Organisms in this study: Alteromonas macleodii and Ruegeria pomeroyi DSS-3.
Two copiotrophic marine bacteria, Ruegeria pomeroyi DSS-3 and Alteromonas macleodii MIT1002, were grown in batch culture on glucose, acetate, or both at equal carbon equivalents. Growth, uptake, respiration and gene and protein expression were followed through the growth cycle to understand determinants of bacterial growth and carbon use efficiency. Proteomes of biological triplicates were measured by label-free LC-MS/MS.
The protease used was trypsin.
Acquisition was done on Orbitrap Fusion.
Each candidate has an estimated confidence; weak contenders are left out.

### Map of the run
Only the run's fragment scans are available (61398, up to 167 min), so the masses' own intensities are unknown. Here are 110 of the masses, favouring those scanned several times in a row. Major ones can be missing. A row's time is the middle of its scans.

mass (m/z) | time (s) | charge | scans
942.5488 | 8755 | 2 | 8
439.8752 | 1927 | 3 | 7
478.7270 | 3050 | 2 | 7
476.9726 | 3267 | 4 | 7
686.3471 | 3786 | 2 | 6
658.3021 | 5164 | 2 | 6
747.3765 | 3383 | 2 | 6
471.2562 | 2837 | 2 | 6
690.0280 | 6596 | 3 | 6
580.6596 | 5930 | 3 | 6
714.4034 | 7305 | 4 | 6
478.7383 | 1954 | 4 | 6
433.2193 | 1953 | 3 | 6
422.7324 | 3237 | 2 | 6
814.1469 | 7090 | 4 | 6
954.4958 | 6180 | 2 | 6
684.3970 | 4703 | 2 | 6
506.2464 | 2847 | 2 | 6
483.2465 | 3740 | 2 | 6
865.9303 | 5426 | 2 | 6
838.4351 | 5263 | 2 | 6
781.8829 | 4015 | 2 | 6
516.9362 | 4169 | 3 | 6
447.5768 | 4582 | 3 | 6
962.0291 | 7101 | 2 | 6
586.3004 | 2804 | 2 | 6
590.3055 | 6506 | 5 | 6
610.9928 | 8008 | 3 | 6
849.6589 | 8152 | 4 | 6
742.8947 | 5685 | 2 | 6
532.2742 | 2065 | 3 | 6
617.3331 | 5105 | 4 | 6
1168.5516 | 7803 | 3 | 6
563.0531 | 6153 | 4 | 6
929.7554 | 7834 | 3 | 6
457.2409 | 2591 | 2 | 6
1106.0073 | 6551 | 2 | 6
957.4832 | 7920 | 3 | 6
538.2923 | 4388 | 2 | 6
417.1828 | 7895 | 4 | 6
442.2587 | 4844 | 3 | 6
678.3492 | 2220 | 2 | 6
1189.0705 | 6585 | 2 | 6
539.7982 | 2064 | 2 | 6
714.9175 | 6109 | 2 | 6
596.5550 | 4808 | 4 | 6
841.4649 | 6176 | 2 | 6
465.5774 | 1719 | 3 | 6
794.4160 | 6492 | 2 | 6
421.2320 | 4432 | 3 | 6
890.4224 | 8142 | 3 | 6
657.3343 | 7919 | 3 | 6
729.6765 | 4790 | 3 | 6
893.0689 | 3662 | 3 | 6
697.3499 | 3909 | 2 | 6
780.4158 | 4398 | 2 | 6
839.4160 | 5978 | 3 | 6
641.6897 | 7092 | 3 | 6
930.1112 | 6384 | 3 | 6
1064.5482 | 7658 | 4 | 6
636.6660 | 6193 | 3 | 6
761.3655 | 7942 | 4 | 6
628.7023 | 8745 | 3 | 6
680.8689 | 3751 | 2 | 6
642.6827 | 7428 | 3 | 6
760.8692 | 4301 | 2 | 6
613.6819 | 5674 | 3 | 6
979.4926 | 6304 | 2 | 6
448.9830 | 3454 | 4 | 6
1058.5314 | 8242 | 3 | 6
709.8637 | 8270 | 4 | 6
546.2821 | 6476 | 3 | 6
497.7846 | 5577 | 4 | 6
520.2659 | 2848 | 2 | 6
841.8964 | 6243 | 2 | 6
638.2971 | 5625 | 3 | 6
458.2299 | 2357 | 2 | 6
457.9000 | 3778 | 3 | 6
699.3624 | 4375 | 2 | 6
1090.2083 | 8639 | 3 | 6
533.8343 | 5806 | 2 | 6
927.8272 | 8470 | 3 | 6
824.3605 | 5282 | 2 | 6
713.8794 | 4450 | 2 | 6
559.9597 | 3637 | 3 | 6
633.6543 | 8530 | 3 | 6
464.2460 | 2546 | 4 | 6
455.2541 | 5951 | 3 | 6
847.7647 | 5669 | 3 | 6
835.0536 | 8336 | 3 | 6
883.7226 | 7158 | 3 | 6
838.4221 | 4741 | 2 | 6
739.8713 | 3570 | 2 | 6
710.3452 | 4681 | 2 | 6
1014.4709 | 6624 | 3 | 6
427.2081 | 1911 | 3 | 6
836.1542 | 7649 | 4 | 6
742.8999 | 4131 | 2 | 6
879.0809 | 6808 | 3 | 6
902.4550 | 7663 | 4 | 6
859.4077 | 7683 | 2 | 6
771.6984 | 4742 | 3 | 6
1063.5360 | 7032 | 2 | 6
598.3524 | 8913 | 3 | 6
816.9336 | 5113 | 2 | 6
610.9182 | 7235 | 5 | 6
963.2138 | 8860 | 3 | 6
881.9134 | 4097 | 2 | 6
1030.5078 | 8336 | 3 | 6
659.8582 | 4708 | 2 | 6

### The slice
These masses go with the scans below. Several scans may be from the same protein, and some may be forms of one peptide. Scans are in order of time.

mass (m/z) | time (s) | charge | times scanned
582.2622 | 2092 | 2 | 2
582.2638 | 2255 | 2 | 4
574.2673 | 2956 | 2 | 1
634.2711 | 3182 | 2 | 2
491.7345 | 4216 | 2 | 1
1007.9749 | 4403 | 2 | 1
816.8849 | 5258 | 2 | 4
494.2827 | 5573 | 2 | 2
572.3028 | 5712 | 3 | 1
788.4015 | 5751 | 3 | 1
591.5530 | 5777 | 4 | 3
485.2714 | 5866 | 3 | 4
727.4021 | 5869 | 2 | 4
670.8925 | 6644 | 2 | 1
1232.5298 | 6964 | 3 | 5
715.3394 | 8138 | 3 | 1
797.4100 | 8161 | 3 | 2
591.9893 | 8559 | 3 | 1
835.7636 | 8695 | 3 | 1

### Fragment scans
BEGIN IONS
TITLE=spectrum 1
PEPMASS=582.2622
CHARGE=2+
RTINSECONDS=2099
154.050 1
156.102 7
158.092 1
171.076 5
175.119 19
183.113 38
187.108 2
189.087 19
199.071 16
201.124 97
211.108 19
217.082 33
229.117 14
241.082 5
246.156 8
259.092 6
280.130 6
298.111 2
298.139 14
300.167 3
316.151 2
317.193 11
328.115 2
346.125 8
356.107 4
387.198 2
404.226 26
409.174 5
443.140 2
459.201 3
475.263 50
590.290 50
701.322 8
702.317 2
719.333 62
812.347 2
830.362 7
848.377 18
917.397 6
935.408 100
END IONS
Putative peptide: EVSEEDASAAR
Match confidence: 99%
Protein: DUF2254 domain-containing protein (SPO1629, Q5LSY5)
Explained peaks:
  175.12 y1
  246.16 y2
  317.19 y3
  404.23 y4
  475.26 y5
  590.29 y6
  719.33 y7
  848.38 y8
  935.41 y9
  229.12 b2
  316.15 b3
  158.09 y1-NH3
  300.17 y3-NH3
  387.20 y4-NH3
  701.32 y7-H2O
  830.36 y8-H2O
  917.40 y9-H2O
  459.20 y9-H2O 2+
  211.11 b2-H2O
  298.14 b3-H2O
  201.12 a2
  187.11 VS internal
  189.09 SE-CO internal
  199.07 SE-H2O internal
  217.08 SE internal
  241.08 EE-H2O internal
  259.09 EE internal
  328.12 SEE-H2O internal
  346.13 SEE internal

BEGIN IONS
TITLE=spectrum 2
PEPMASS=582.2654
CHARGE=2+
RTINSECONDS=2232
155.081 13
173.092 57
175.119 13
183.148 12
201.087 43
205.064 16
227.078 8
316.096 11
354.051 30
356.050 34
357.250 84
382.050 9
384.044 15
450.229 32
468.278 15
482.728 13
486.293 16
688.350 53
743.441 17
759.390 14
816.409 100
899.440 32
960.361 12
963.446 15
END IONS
Putative peptide: AEM[+15.9949]GASDEPIK
Match confidence: 99%
Protein: Glycine betaine/proline ABC transporter, periplasmic substrate-binding protein (SPO1131, Q5LUC3)
Explained peaks:
  357.25 y3
  486.29 y4
  688.35 y6
  759.39 y7
  816.41 y8
  963.45 y9
  201.09 b2
  468.28 y4-H2O
  173.09 a2
  205.06 M[+15.9949]G internal

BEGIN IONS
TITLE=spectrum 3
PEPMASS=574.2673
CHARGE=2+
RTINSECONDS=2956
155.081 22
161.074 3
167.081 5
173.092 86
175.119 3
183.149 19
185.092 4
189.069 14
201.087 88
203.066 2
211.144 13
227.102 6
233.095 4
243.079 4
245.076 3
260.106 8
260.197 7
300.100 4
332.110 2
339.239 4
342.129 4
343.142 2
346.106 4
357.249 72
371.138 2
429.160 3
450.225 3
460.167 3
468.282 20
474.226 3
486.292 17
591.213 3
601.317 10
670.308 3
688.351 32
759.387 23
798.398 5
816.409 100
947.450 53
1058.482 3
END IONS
Compared with scan 2, the neutral mass is about 16.00 Da lighter. Recurring here: scan 2's b2, y3, y4, y6, y7 and y8. Moved by the same mass: that scan's y9 to 947.45.
Putative peptide: AEMGASDEPIK
Match confidence: 99%
Protein: Glycine betaine/proline ABC transporter, periplasmic substrate-binding protein (SPO1131, Q5LUC3)
Explained peaks:
  260.20 y2
  357.25 y3
  486.29 y4
  601.32 y5
  688.35 y6
  759.39 y7
  816.41 y8
  947.45 y9
  474.23 y9 2+
  201.09 b2
  339.24 y3-H2O
  468.28 y4-H2O
  798.40 y8-H2O
  1058.48 y10-H2O
  371.14 b4-H2O
  173.09 a2
  161.07 MG-CO internal
  183.15 PI-CO internal
  189.07 MG internal
  203.07 SD internal
  211.14 PI internal
  227.10 EP internal
  245.08 DE internal
  260.11 MGA internal
  332.11 SDE internal
  342.13 DEP internal
  429.16 SDEP internal

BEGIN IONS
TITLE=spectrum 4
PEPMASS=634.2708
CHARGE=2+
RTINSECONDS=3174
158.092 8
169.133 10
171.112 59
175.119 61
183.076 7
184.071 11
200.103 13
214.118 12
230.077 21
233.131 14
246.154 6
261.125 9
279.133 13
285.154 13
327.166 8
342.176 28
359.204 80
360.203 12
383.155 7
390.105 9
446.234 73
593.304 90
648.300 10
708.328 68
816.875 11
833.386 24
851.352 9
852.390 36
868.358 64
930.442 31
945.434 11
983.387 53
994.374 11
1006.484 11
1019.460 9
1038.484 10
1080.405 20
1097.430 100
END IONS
Putative peptide: AVNDC[+57.0215]DFSPSR
Match confidence: 99%
Protein: Glycine betaine/proline ABC transporter, periplasmic substrate-binding protein (SPO1131, Q5LUC3)
Explained peaks:
  175.12 y1
  359.20 y3
  446.23 y4
  593.30 y5
  708.33 y6
  868.36 y7
  983.39 y8
  1097.43 y9
  171.11 b2
  285.15 b3
  158.09 y1-NH3
  342.18 y3-NH3
  1080.41 y9-NH3
  383.16 b4-NH3
  214.12 VN internal
  230.08 ND internal
  390.11 NDC[+57.0215] internal

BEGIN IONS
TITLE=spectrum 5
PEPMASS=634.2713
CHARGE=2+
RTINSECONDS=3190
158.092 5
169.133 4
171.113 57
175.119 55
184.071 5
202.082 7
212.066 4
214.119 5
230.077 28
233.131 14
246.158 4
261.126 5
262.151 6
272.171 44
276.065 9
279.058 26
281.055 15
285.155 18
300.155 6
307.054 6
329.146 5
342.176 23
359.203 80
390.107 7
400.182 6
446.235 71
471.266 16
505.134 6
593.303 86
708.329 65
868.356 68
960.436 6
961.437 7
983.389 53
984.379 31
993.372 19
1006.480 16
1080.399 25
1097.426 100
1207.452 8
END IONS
The same precursor as scan 4 and at about the same time. Recurring here: scan 4's y1, y3, y4, y5, y6, y7, y8 and y9.
Putative peptide: AVNDC[+57.0215]DFSPSR
Match confidence: 99%
Protein: Glycine betaine/proline ABC transporter, periplasmic substrate-binding protein (SPO1131, Q5LUC3)
Explained peaks:
  175.12 y1
  262.15 y2
  359.20 y3
  446.24 y4
  593.30 y5
  708.33 y6
  868.36 y7
  983.39 y8
  1097.43 y9
  171.11 b2
  285.16 b3
  400.18 b4
  158.09 y1-NH3
  342.18 y3-NH3
  1080.40 y9-NH3
  202.08 ND-CO internal
  214.12 VN internal
  230.08 ND internal
  276.07 DC[+57.0215] internal
  329.15 VND internal
  390.11 NDC[+57.0215] internal
  505.13 NDC[+57.0215]D internal

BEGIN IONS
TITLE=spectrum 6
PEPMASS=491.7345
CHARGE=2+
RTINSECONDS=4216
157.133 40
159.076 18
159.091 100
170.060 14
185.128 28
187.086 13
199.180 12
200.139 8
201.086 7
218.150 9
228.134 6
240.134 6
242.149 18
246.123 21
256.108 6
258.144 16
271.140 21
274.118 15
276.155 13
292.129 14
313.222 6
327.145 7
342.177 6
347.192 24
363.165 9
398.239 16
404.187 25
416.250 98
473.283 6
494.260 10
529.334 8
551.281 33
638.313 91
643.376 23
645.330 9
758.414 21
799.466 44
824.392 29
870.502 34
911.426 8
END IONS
Putative peptide: ASWSGFAEK
Match confidence: 99%
Protein: Glycine betaine/proline ABC transporter, periplasmic substrate-binding protein (SPO1131, Q5LUC3)
Explained peaks:
  276.16 y2
  347.19 y3
  494.26 y4
  551.28 y5
  638.31 y6
  824.39 y7
  911.43 y8
  159.08 b2
  258.14 y2-H2O
  404.19 y7-NH3 2+
  327.15 b3-H2O
  201.09 AE internal
  246.12 SW-CO internal
  256.11 SW-H2O internal
  274.12 SW internal
  292.13 SGF internal
  363.17 SGFA internal
  159.09 immonium W
Likely co-fragmented peptide: IAGVNIPTAK/2 at m/z 492.30, with b2 185.13, y2 218.15, b3 242.15, y4 416.25, y5 529.33, y6 643.38, y8 799.47, y9 870.50

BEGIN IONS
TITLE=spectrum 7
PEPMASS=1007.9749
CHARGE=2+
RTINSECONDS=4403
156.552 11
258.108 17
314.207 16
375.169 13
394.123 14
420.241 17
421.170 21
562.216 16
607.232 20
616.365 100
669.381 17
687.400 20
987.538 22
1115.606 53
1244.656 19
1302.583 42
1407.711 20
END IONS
Putative peptide: ADYDAAYEGATGAAAPVTATK at M+1
Match confidence: 90%
Protein: Sterol desaturase family protein (SPO3848, Q5LLS3)
Explained peaks:
  420.24 y4
  616.37 y6
  687.40 y7
  987.54 y11
  1115.61 y13
  1244.66 y14
  1407.71 y15
  607.23 b6
  669.38 y7-H2O
  258.11 DAA internal
  394.12 DYD internal
  421.17 YDAA internal

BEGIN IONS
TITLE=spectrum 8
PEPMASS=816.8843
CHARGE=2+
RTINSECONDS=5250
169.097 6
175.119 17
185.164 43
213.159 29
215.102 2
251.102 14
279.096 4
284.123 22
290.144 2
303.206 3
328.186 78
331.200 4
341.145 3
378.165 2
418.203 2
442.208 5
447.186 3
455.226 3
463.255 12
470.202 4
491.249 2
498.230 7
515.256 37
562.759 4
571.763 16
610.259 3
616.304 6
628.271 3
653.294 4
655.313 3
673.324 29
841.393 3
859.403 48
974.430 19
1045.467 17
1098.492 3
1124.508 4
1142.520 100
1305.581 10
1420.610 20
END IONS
Putative peptide: LVDYPADWGTPGADR
Match confidence: 99%
Protein: Glycine betaine/proline ABC transporter, periplasmic substrate-binding protein (SPO1131, Q5LUC3)
Explained peaks:
  175.12 y1
  290.14 y2
  418.20 y4
  515.26 y5
  616.30 y6
  673.32 y7
  859.40 y8
  974.43 y9
  1045.47 y10
  1142.52 y11
  571.76 y11 2+
  1305.58 y12
  653.29 y12 2+
  1420.61 y13
  213.16 b2
  328.19 b3
  491.25 b4
  498.23 y5-NH3
  655.31 y7-H2O
  841.39 y8-H2O
  1124.51 y11-H2O
  562.76 y11-H2O 2+
  185.16 a2
  463.26 a4
  169.10 PA internal
  215.10 VD internal
  251.10 DY-CO internal
  279.10 DY internal
  284.12 PAD internal
  341.15 PGAD internal
  378.17 VDY internal
  442.21 WGTP internal
  447.19 DYPA internal
  470.20 PADW internal
  628.27 PADWGT internal

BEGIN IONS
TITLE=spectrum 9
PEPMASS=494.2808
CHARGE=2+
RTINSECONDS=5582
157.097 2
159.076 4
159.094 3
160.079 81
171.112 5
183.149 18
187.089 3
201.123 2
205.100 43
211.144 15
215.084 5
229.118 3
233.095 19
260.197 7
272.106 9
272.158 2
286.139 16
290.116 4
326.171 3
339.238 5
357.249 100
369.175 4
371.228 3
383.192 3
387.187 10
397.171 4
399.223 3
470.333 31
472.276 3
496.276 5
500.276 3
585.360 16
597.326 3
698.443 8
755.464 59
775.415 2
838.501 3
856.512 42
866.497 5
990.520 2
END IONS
Putative peptide: MTGLDLPIK
Match confidence: 99%
Protein: Glycine betaine/proline ABC transporter, periplasmic substrate-binding protein (SPO1131, Q5LUC3)
Explained peaks:
  260.20 y2
  357.25 y3
  470.33 y4
  585.36 y5
  698.44 y6
  755.46 y7
  856.51 y8
  233.10 b2
  290.12 b3
  339.24 y3-H2O
  838.50 y8-H2O
  215.08 b2-H2O
  272.11 b3-H2O
  205.10 a2
  159.08 TG internal
  171.11 GL internal
  183.15 LP-CO internal
  201.12 LD-CO internal
  211.14 LP internal
  229.12 LD internal
  272.16 TGL internal
  286.14 GLD internal
  326.17 DLP internal
  387.19 TGLD internal
  399.22 GLDL internal

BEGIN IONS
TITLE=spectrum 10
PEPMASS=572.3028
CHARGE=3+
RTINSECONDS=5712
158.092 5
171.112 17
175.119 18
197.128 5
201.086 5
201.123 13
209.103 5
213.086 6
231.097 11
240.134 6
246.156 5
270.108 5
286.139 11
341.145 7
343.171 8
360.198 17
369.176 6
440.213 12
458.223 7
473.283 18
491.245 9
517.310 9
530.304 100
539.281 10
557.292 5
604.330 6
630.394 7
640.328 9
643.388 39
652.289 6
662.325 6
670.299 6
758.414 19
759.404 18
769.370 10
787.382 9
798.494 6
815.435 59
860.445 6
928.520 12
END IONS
Putative peptide: VAEGTVTEIGDLGLNAR
Match confidence: 99%
Protein: Glycine betaine/proline ABC transporter, periplasmic substrate-binding protein (SPO1131, Q5LUC3)
Explained peaks:
  175.12 y1
  246.16 y2
  360.20 y3
  473.28 y4
  530.30 y5
  643.39 y6
  758.41 y7
  815.44 y8
  928.52 y9
  171.11 b2
  458.22 b5
  557.29 b6
  787.38 b8
  158.09 y1-NH3
  343.17 y3-NH3
  440.21 b5-H2O
  539.28 b6-H2O
  640.33 b7-H2O
  769.37 b8-H2O
  201.09 AE internal
  201.12 TV internal
  213.09 TE-H2O internal
  231.10 TE internal
  286.14 IGD internal

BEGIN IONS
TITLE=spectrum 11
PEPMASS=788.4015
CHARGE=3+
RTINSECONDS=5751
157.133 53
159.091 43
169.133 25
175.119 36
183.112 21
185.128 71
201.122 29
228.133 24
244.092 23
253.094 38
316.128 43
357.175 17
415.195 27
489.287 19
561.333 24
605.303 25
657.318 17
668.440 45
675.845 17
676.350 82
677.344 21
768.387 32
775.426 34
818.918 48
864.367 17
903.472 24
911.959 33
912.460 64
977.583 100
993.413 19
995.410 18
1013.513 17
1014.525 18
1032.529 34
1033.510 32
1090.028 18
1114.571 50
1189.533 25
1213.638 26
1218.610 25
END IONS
Putative peptide: LAINEWTGQHVTTHVAGEMLR
Match confidence: 99%
Protein: Glycine betaine/proline ABC transporter, periplasmic substrate-binding protein (SPO1131, Q5LUC3)
Explained peaks:
  175.12 y1
  605.30 y5
  676.35 y6
  775.43 y7
  912.46 y8
  1114.57 y10
  1213.64 y11
  768.39 y14 2+
  818.92 y15 2+
  911.96 y16 2+
  1033.51 y18 2+
  1090.03 y19 2+
  185.13 b2
  1013.51 b9
  675.85 b12 2+
  157.13 a2
  183.11 VT-H2O internal
  201.12 VT internal
  228.13 IN internal
  244.09 NE internal
  316.13 EW internal
  357.18 INE internal
  159.09 immonium W
  1014.53 b9 iso1

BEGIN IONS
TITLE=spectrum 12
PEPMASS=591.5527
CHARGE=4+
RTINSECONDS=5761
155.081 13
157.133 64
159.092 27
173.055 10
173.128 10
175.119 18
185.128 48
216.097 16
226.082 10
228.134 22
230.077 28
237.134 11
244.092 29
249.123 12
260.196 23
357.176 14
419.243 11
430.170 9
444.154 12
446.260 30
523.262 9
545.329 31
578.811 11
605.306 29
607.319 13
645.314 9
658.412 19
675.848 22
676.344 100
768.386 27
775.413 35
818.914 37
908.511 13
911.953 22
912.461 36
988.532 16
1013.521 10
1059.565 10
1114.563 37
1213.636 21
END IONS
The same neutral mass as scan 11, at another charge and at about the same time. Shared peaks include that scan's y6, y7, y8, y10, y11, y14 2+, y15 2+ and y16 2+.
Putative peptide: LAINEWTGQHVTTHVAGEMLR
Match confidence: 99%
Protein: Glycine betaine/proline ABC transporter, periplasmic substrate-binding protein (SPO1131, Q5LUC3)
Explained peaks:
  175.12 y1
  419.24 y3
  605.31 y5
  676.34 y6
  775.41 y7
  912.46 y8
  1114.56 y10
  1213.64 y11
  607.32 y11 2+
  768.39 y14 2+
  818.91 y15 2+
  911.95 y16 2+
  185.13 b2
  675.85 b12 2+
  157.13 a2
  216.10 NE-CO internal
  226.08 NE-H2O internal
  228.13 IN internal
  237.13 HV internal
  244.09 NE internal
  357.18 INE internal
  430.17 NEW internal
  159.09 immonium W
Likely co-fragmented peptide: DGGMTVGPASDQLVGELK/3 at m/z 591.96, with b2 173.06, b3 230.08, y2 260.20, y4 446.26, y5 545.33, y6 658.41, y9 988.53, y10 1059.57

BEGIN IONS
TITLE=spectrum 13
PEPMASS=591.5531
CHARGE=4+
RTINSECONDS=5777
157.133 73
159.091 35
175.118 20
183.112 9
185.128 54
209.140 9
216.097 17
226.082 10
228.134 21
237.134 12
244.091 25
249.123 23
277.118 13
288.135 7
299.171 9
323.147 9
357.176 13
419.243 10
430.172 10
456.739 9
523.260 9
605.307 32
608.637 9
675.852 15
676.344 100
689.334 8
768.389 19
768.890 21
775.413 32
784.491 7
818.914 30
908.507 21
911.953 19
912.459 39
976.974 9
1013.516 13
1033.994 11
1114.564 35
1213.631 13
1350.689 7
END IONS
The same neutral mass as scan 11, at another charge and at about the same time. Recurring here: scan 11's y5, y6, y7, y10, y11, y14 2+, y15 2+ and y16 2+.
Putative peptide: LAINEWTGQHVTTHVAGEMLR
Match confidence: 99%
Protein: Glycine betaine/proline ABC transporter, periplasmic substrate-binding protein (SPO1131, Q5LUC3)
Explained peaks:
  175.12 y1
  419.24 y3
  605.31 y5
  676.34 y6
  775.41 y7
  456.74 y8 2+
  1114.56 y10
  1213.63 y11
  768.39 y14 2+
  818.91 y15 2+
  911.95 y16 2+
  689.33 y18 3+
  185.13 b2
  1350.69 b12
  157.13 a2
  209.14 HV-CO internal
  216.10 NE-CO internal
  226.08 NE-H2O internal
  228.13 IN internal
  237.13 HV internal
  244.09 NE internal
  288.14 WT internal
  299.17 AIN internal
  323.15 GQH internal
  357.18 INE internal
  430.17 NEW internal
  159.09 immonium W
  768.89 y14 2+ iso1
  912.46 y16 2+ iso1

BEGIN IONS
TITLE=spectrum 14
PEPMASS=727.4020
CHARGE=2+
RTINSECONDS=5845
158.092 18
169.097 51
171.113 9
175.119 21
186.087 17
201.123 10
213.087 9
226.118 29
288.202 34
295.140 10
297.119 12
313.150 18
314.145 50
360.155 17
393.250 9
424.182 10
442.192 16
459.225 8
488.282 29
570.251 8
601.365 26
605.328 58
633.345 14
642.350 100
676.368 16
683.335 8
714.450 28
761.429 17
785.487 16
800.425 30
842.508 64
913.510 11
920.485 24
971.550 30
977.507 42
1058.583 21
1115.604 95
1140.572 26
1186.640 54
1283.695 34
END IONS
Putative peptide: AVPAGSEGALIAELR
Match confidence: 99%
Protein: Glycine betaine/proline ABC transporter, periplasmic substrate-binding protein (SPO1131, Q5LUC3)
Explained peaks:
  175.12 y1
  288.20 y2
  488.28 y4
  601.37 y5
  714.45 y6
  785.49 y7
  393.25 y7 2+
  842.51 y8
  971.55 y9
  1058.58 y10
  1115.60 y11
  1186.64 y12
  1283.70 y13
  642.35 y13 2+
  171.11 b2
  158.09 y1-NH3
  633.35 y13-H2O 2+
  169.10 PA internal
  226.12 PAG internal
  313.15 PAGS internal
  442.19 PAGSE internal

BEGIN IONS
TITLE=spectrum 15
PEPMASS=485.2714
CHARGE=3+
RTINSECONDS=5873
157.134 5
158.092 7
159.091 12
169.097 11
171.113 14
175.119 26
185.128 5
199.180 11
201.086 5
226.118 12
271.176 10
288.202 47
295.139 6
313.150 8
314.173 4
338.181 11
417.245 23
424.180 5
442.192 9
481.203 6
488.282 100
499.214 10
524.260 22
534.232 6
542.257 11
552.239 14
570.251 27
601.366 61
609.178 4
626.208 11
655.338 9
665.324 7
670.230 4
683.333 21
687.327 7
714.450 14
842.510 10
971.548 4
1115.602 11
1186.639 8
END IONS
The same neutral mass as scan 14, in a different charge state and at about the same time. Shared peaks include that scan's y2, y4, y5, y6, y8, y9, y11 and y12.
Putative peptide: AVPAGSEGALIAELR
Match confidence: 99%
Protein: Glycine betaine/proline ABC transporter, periplasmic substrate-binding protein (SPO1131, Q5LUC3)
Explained peaks:
  175.12 y1
  288.20 y2
  417.25 y3
  488.28 y4
  601.37 y5
  714.45 y6
  842.51 y8
  971.55 y9
  1115.60 y11
  1186.64 y12
  171.11 b2
  158.09 y1-NH3
  271.18 y2-NH3
  157.13 AL-CO internal
  169.10 PA internal
  185.13 AL internal
  201.09 AE internal
  226.12 PAG internal
  313.15 PAGS internal
  314.17 IAE internal
  442.19 PAGSE internal
  499.21 PAGSEG internal

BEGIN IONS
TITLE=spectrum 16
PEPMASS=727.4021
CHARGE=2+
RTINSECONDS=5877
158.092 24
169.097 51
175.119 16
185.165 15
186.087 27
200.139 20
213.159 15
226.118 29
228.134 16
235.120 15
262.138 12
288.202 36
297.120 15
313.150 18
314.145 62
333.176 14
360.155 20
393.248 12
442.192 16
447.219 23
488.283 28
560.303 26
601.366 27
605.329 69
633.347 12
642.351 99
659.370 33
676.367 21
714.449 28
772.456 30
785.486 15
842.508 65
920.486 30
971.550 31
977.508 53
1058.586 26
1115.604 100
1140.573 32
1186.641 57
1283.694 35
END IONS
The same precursor as scan 14. Shared peaks include that scan's y7 2+, y8, y9, y10, y11, y12, y13 and y13 2+.
Putative peptide: AVPAGSEGALIAELR
Match confidence: 99%
Protein: Glycine betaine/proline ABC transporter, periplasmic substrate-binding protein (SPO1131, Q5LUC3)
Explained peaks:
  175.12 y1
  288.20 y2
  488.28 y4
  601.37 y5
  714.45 y6
  785.49 y7
  393.25 y7 2+
  842.51 y8
  971.55 y9
  1058.59 y10
  1115.60 y11
  1186.64 y12
  1283.69 y13
  642.35 y13 2+
  158.09 y1-NH3
  633.35 y13-H2O 2+
  169.10 PA internal
  226.12 PAG internal
  313.15 PAGS internal
  442.19 PAGSE internal
Likely co-fragmented peptide: NAQYGPFAPDFVK/2 at m/z 727.36, with b2 186.09, b3 314.15, y5 605.33, y6 676.37, y8 920.49, y9 977.51, y10 1140.57

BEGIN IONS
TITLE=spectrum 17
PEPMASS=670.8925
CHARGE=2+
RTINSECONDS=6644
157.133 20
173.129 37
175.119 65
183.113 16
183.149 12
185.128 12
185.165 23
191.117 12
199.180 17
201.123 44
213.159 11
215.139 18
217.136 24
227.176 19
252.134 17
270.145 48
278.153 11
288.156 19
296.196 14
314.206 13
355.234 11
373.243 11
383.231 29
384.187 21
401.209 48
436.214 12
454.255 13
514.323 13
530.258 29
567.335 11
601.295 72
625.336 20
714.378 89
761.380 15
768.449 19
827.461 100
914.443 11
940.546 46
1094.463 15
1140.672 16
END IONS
Putative peptide: LSSLLLLAEPER
Match confidence: 99%
Protein: DUF2254 domain-containing protein (SPO1629, Q5LSY5)
Explained peaks:
  175.12 y1
  530.26 y4
  601.30 y5
  714.38 y6
  827.46 y7
  940.55 y8
  201.12 b2
  288.16 b3
  514.32 b5
  384.19 y3-NH3
  183.11 b2-H2O
  270.15 b3-H2O
  383.23 b4-H2O
  173.13 a2
  157.13 LA-CO internal
  185.13 LA internal
  199.18 LL-CO internal
  227.18 LL internal
  296.20 SLL-H2O internal
  314.21 SLL internal

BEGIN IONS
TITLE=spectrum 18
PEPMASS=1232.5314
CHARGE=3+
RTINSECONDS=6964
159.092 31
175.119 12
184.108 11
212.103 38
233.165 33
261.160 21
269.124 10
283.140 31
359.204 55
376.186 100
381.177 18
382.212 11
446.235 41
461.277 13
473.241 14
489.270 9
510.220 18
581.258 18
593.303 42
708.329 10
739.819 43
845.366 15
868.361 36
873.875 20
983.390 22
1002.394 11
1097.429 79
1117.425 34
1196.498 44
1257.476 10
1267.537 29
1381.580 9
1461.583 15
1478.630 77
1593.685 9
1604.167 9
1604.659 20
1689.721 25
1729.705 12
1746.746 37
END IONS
Against scan 5, this peptide measures about 2428.04 Da heavier. The peaks in common include scan 5's y1, y3, y4, y5, y6, y7, y8 and y9.
Putative peptide: FIDLPPGEEAC[+57.0215]FNDASWGPNPNAVNDC[+57.0215]DFSPSR
Match confidence: 99%
Protein: Glycine betaine/proline ABC transporter, periplasmic substrate-binding protein (SPO1131, Q5LUC3)
Explained peaks:
  175.12 y1
  359.20 y3
  446.24 y4
  593.30 y5
  708.33 y6
  868.36 y7
  983.39 y8
  1097.43 y9
  1196.50 y10
  1267.54 y11
  1381.58 y12
  1478.63 y13
  739.82 y13 2+
  1689.72 y15
  845.37 y15 2+
  1746.75 y16
  873.88 y16 2+
  1604.17 y29 2+
  261.16 b2
  376.19 b3
  489.27 b4
  233.17 a2
  461.28 a4
  184.11 PN-CO internal
  212.10 PN internal
  269.12 GPN internal
  283.14 PNA internal
  381.18 PPGE internal
  510.22 PPGEE internal
  581.26 PPGEEA internal
  159.09 immonium W
  1604.66 y29 2+ iso1

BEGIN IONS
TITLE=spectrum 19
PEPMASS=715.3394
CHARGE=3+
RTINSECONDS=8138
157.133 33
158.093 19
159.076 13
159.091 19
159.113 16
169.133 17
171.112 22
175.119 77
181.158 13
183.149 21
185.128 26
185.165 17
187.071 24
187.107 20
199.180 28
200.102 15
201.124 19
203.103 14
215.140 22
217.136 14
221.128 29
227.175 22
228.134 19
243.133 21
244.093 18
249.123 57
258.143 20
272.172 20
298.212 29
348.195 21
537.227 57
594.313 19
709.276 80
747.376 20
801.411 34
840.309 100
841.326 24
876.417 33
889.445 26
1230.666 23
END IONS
Putative peptide: TFVQDPLFGLSVMGDMAC[+57.0215]R
Match confidence: 90%
Protein: DUF2254 domain-containing protein (SPO1629, Q5LSY5)
Explained peaks:
  175.12 y1
  537.23 y4
  709.28 y6
  840.31 y7
  249.12 b2
  348.20 b3
  801.41 b7
  158.09 y1-NH3
  221.13 a2
  159.11 SV-CO internal
  171.11 GL internal
  187.11 SV internal
  201.12 LS internal
  228.13 VQ internal
  244.09 QD internal
  258.14 GLS internal

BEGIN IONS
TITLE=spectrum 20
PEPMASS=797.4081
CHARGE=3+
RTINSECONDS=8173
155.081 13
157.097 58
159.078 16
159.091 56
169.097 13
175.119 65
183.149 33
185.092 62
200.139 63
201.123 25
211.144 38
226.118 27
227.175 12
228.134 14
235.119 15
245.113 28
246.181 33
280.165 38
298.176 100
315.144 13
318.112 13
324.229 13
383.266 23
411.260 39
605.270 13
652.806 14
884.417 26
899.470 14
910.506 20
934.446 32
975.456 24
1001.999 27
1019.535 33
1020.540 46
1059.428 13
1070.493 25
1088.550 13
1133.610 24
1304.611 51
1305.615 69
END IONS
Putative peptide: SPLLITFWQPHWAMSAYDVK
Match confidence: 90%
Protein: Glycine betaine/proline ABC transporter, periplasmic substrate-binding protein (SPO1131, Q5LUC3)
Explained peaks:
  246.18 y2
  884.42 y8
  1070.49 y9
  1304.61 y11
  652.81 y11 2+
  185.09 b2
  298.18 b3
  411.26 b4
  280.17 b3-H2O
  157.10 a2
  383.27 a4
  159.08 SA internal
  183.15 PL-CO internal
  211.14 PL internal
  226.12 QP internal
  227.18 LL internal
  235.12 PH internal
  315.14 WQ internal
  324.23 PLL internal
  159.09 immonium W
  1305.62 y11 iso1

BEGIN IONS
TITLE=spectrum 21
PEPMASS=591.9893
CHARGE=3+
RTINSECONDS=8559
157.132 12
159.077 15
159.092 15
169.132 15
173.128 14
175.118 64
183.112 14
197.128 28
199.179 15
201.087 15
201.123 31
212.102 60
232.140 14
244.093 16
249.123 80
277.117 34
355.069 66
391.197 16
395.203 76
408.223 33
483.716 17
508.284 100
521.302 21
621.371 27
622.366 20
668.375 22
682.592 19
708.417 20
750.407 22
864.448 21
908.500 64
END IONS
Putative peptide: no reliable match

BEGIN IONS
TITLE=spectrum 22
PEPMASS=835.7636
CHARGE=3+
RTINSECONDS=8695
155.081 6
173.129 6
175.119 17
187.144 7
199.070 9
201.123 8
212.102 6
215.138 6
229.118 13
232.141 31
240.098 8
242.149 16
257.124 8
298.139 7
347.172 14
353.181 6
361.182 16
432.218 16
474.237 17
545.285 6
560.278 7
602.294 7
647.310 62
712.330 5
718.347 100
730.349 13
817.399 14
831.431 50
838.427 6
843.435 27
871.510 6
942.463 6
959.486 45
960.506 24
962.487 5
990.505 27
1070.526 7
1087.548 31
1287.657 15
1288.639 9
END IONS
Putative peptide: GPGYVQQIFVESLQQLASQAEGR
Match confidence: 99%
Protein: DUF2254 domain-containing protein (SPO1629, Q5LSY5)
Explained peaks:
  175.12 y1
  232.14 y2
  361.18 y3
  432.22 y4
  560.28 y5
  647.31 y6
  718.35 y7
  831.43 y8
  959.49 y9
  1087.55 y10
  1287.66 y12
  155.08 b2
  212.10 b3
  474.24 b5
  602.29 b6
  730.35 b7
  843.44 b8
  990.51 b9
  942.46 y9-NH3
  1070.53 y10-NH3
  173.13 SL-CO internal
  201.12 SL internal
  229.12 VE internal
  242.15 QI internal
  257.12 QQ internal

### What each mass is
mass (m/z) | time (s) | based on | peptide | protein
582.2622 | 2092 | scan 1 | EVSEEDASAAR | DUF2254 domain-containing protein (Q5LSY5)
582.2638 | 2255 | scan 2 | AEM[+15.9949]GASDEPIK | Glycine betaine/proline ABC transporter, periplasmic substrate-binding protein (Q5LUC3)
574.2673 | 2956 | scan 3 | AEMGASDEPIK | Glycine betaine/proline ABC transporter, periplasmic substrate-binding protein (Q5LUC3)
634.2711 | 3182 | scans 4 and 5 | AVNDC[+57.0215]DFSPSR | Glycine betaine/proline ABC transporter, periplasmic substrate-binding protein (Q5LUC3)
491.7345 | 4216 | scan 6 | ASWSGFAEK | Glycine betaine/proline ABC transporter, periplasmic substrate-binding protein (Q5LUC3)
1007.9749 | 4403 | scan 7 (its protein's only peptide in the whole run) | ADYDAAYEGATGAAAPVTATK at M+1 | Sterol desaturase family protein (Q5LLS3) (rests on one peptide)
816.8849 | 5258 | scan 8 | LVDYPADWGTPGADR | Glycine betaine/proline ABC transporter, periplasmic substrate-binding protein (Q5LUC3)
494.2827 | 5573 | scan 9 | MTGLDLPIK | Glycine betaine/proline ABC transporter, periplasmic substrate-binding protein (Q5LUC3)
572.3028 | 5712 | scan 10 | VAEGTVTEIGDLGLNAR | Glycine betaine/proline ABC transporter, periplasmic substrate-binding protein (Q5LUC3)
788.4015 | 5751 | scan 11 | LAINEWTGQHVTTHVAGEMLR | Glycine betaine/proline ABC transporter, periplasmic substrate-binding protein (Q5LUC3)
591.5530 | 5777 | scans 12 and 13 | LAINEWTGQHVTTHVAGEMLR | Glycine betaine/proline ABC transporter, periplasmic substrate-binding protein (Q5LUC3)
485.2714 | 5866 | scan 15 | AVPAGSEGALIAELR | Glycine betaine/proline ABC transporter, periplasmic substrate-binding protein (Q5LUC3)
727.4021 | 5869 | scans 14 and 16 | AVPAGSEGALIAELR | Glycine betaine/proline ABC transporter, periplasmic substrate-binding protein (Q5LUC3)
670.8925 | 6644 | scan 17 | LSSLLLLAEPER | DUF2254 domain-containing protein (Q5LSY5)
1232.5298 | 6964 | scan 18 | FIDLPPGEEAC[+57.0215]FNDASWGPNPNAVNDC[+57.0215]DFSPSR | Glycine betaine/proline ABC transporter, periplasmic substrate-binding protein (Q5LUC3)
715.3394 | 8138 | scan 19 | TFVQDPLFGLSVMGDMAC[+57.0215]R | DUF2254 domain-containing protein (Q5LSY5)
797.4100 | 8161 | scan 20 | SPLLITFWQPHWAMSAYDVK | Glycine betaine/proline ABC transporter, periplasmic substrate-binding protein (Q5LUC3)
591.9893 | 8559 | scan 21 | no label | -
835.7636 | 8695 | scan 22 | GPGYVQQIFVESLQQLASQAEGR | DUF2254 domain-containing protein (Q5LSY5)

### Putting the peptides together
- Scans 1, 17, 19 and 22: 4 peptides of DUF2254 domain-containing protein (SPO1629, Q5LSY5). These scans cover residues 209-231, 255-265, 275-293 and 312-323 of its 416 residues.
- Scans 2, 3, 4, 5, 6, 8, 9, 10, 11, 12, 13, 14, 15, 16, 18 and 20: 10 peptides of Glycine betaine/proline ABC transporter, periplasmic substrate-binding protein (SPO1131, Q5LUC3). These scans cover residues 40-71, 115-131, 171-209, 216-268 and 272-280 of its 336 residues.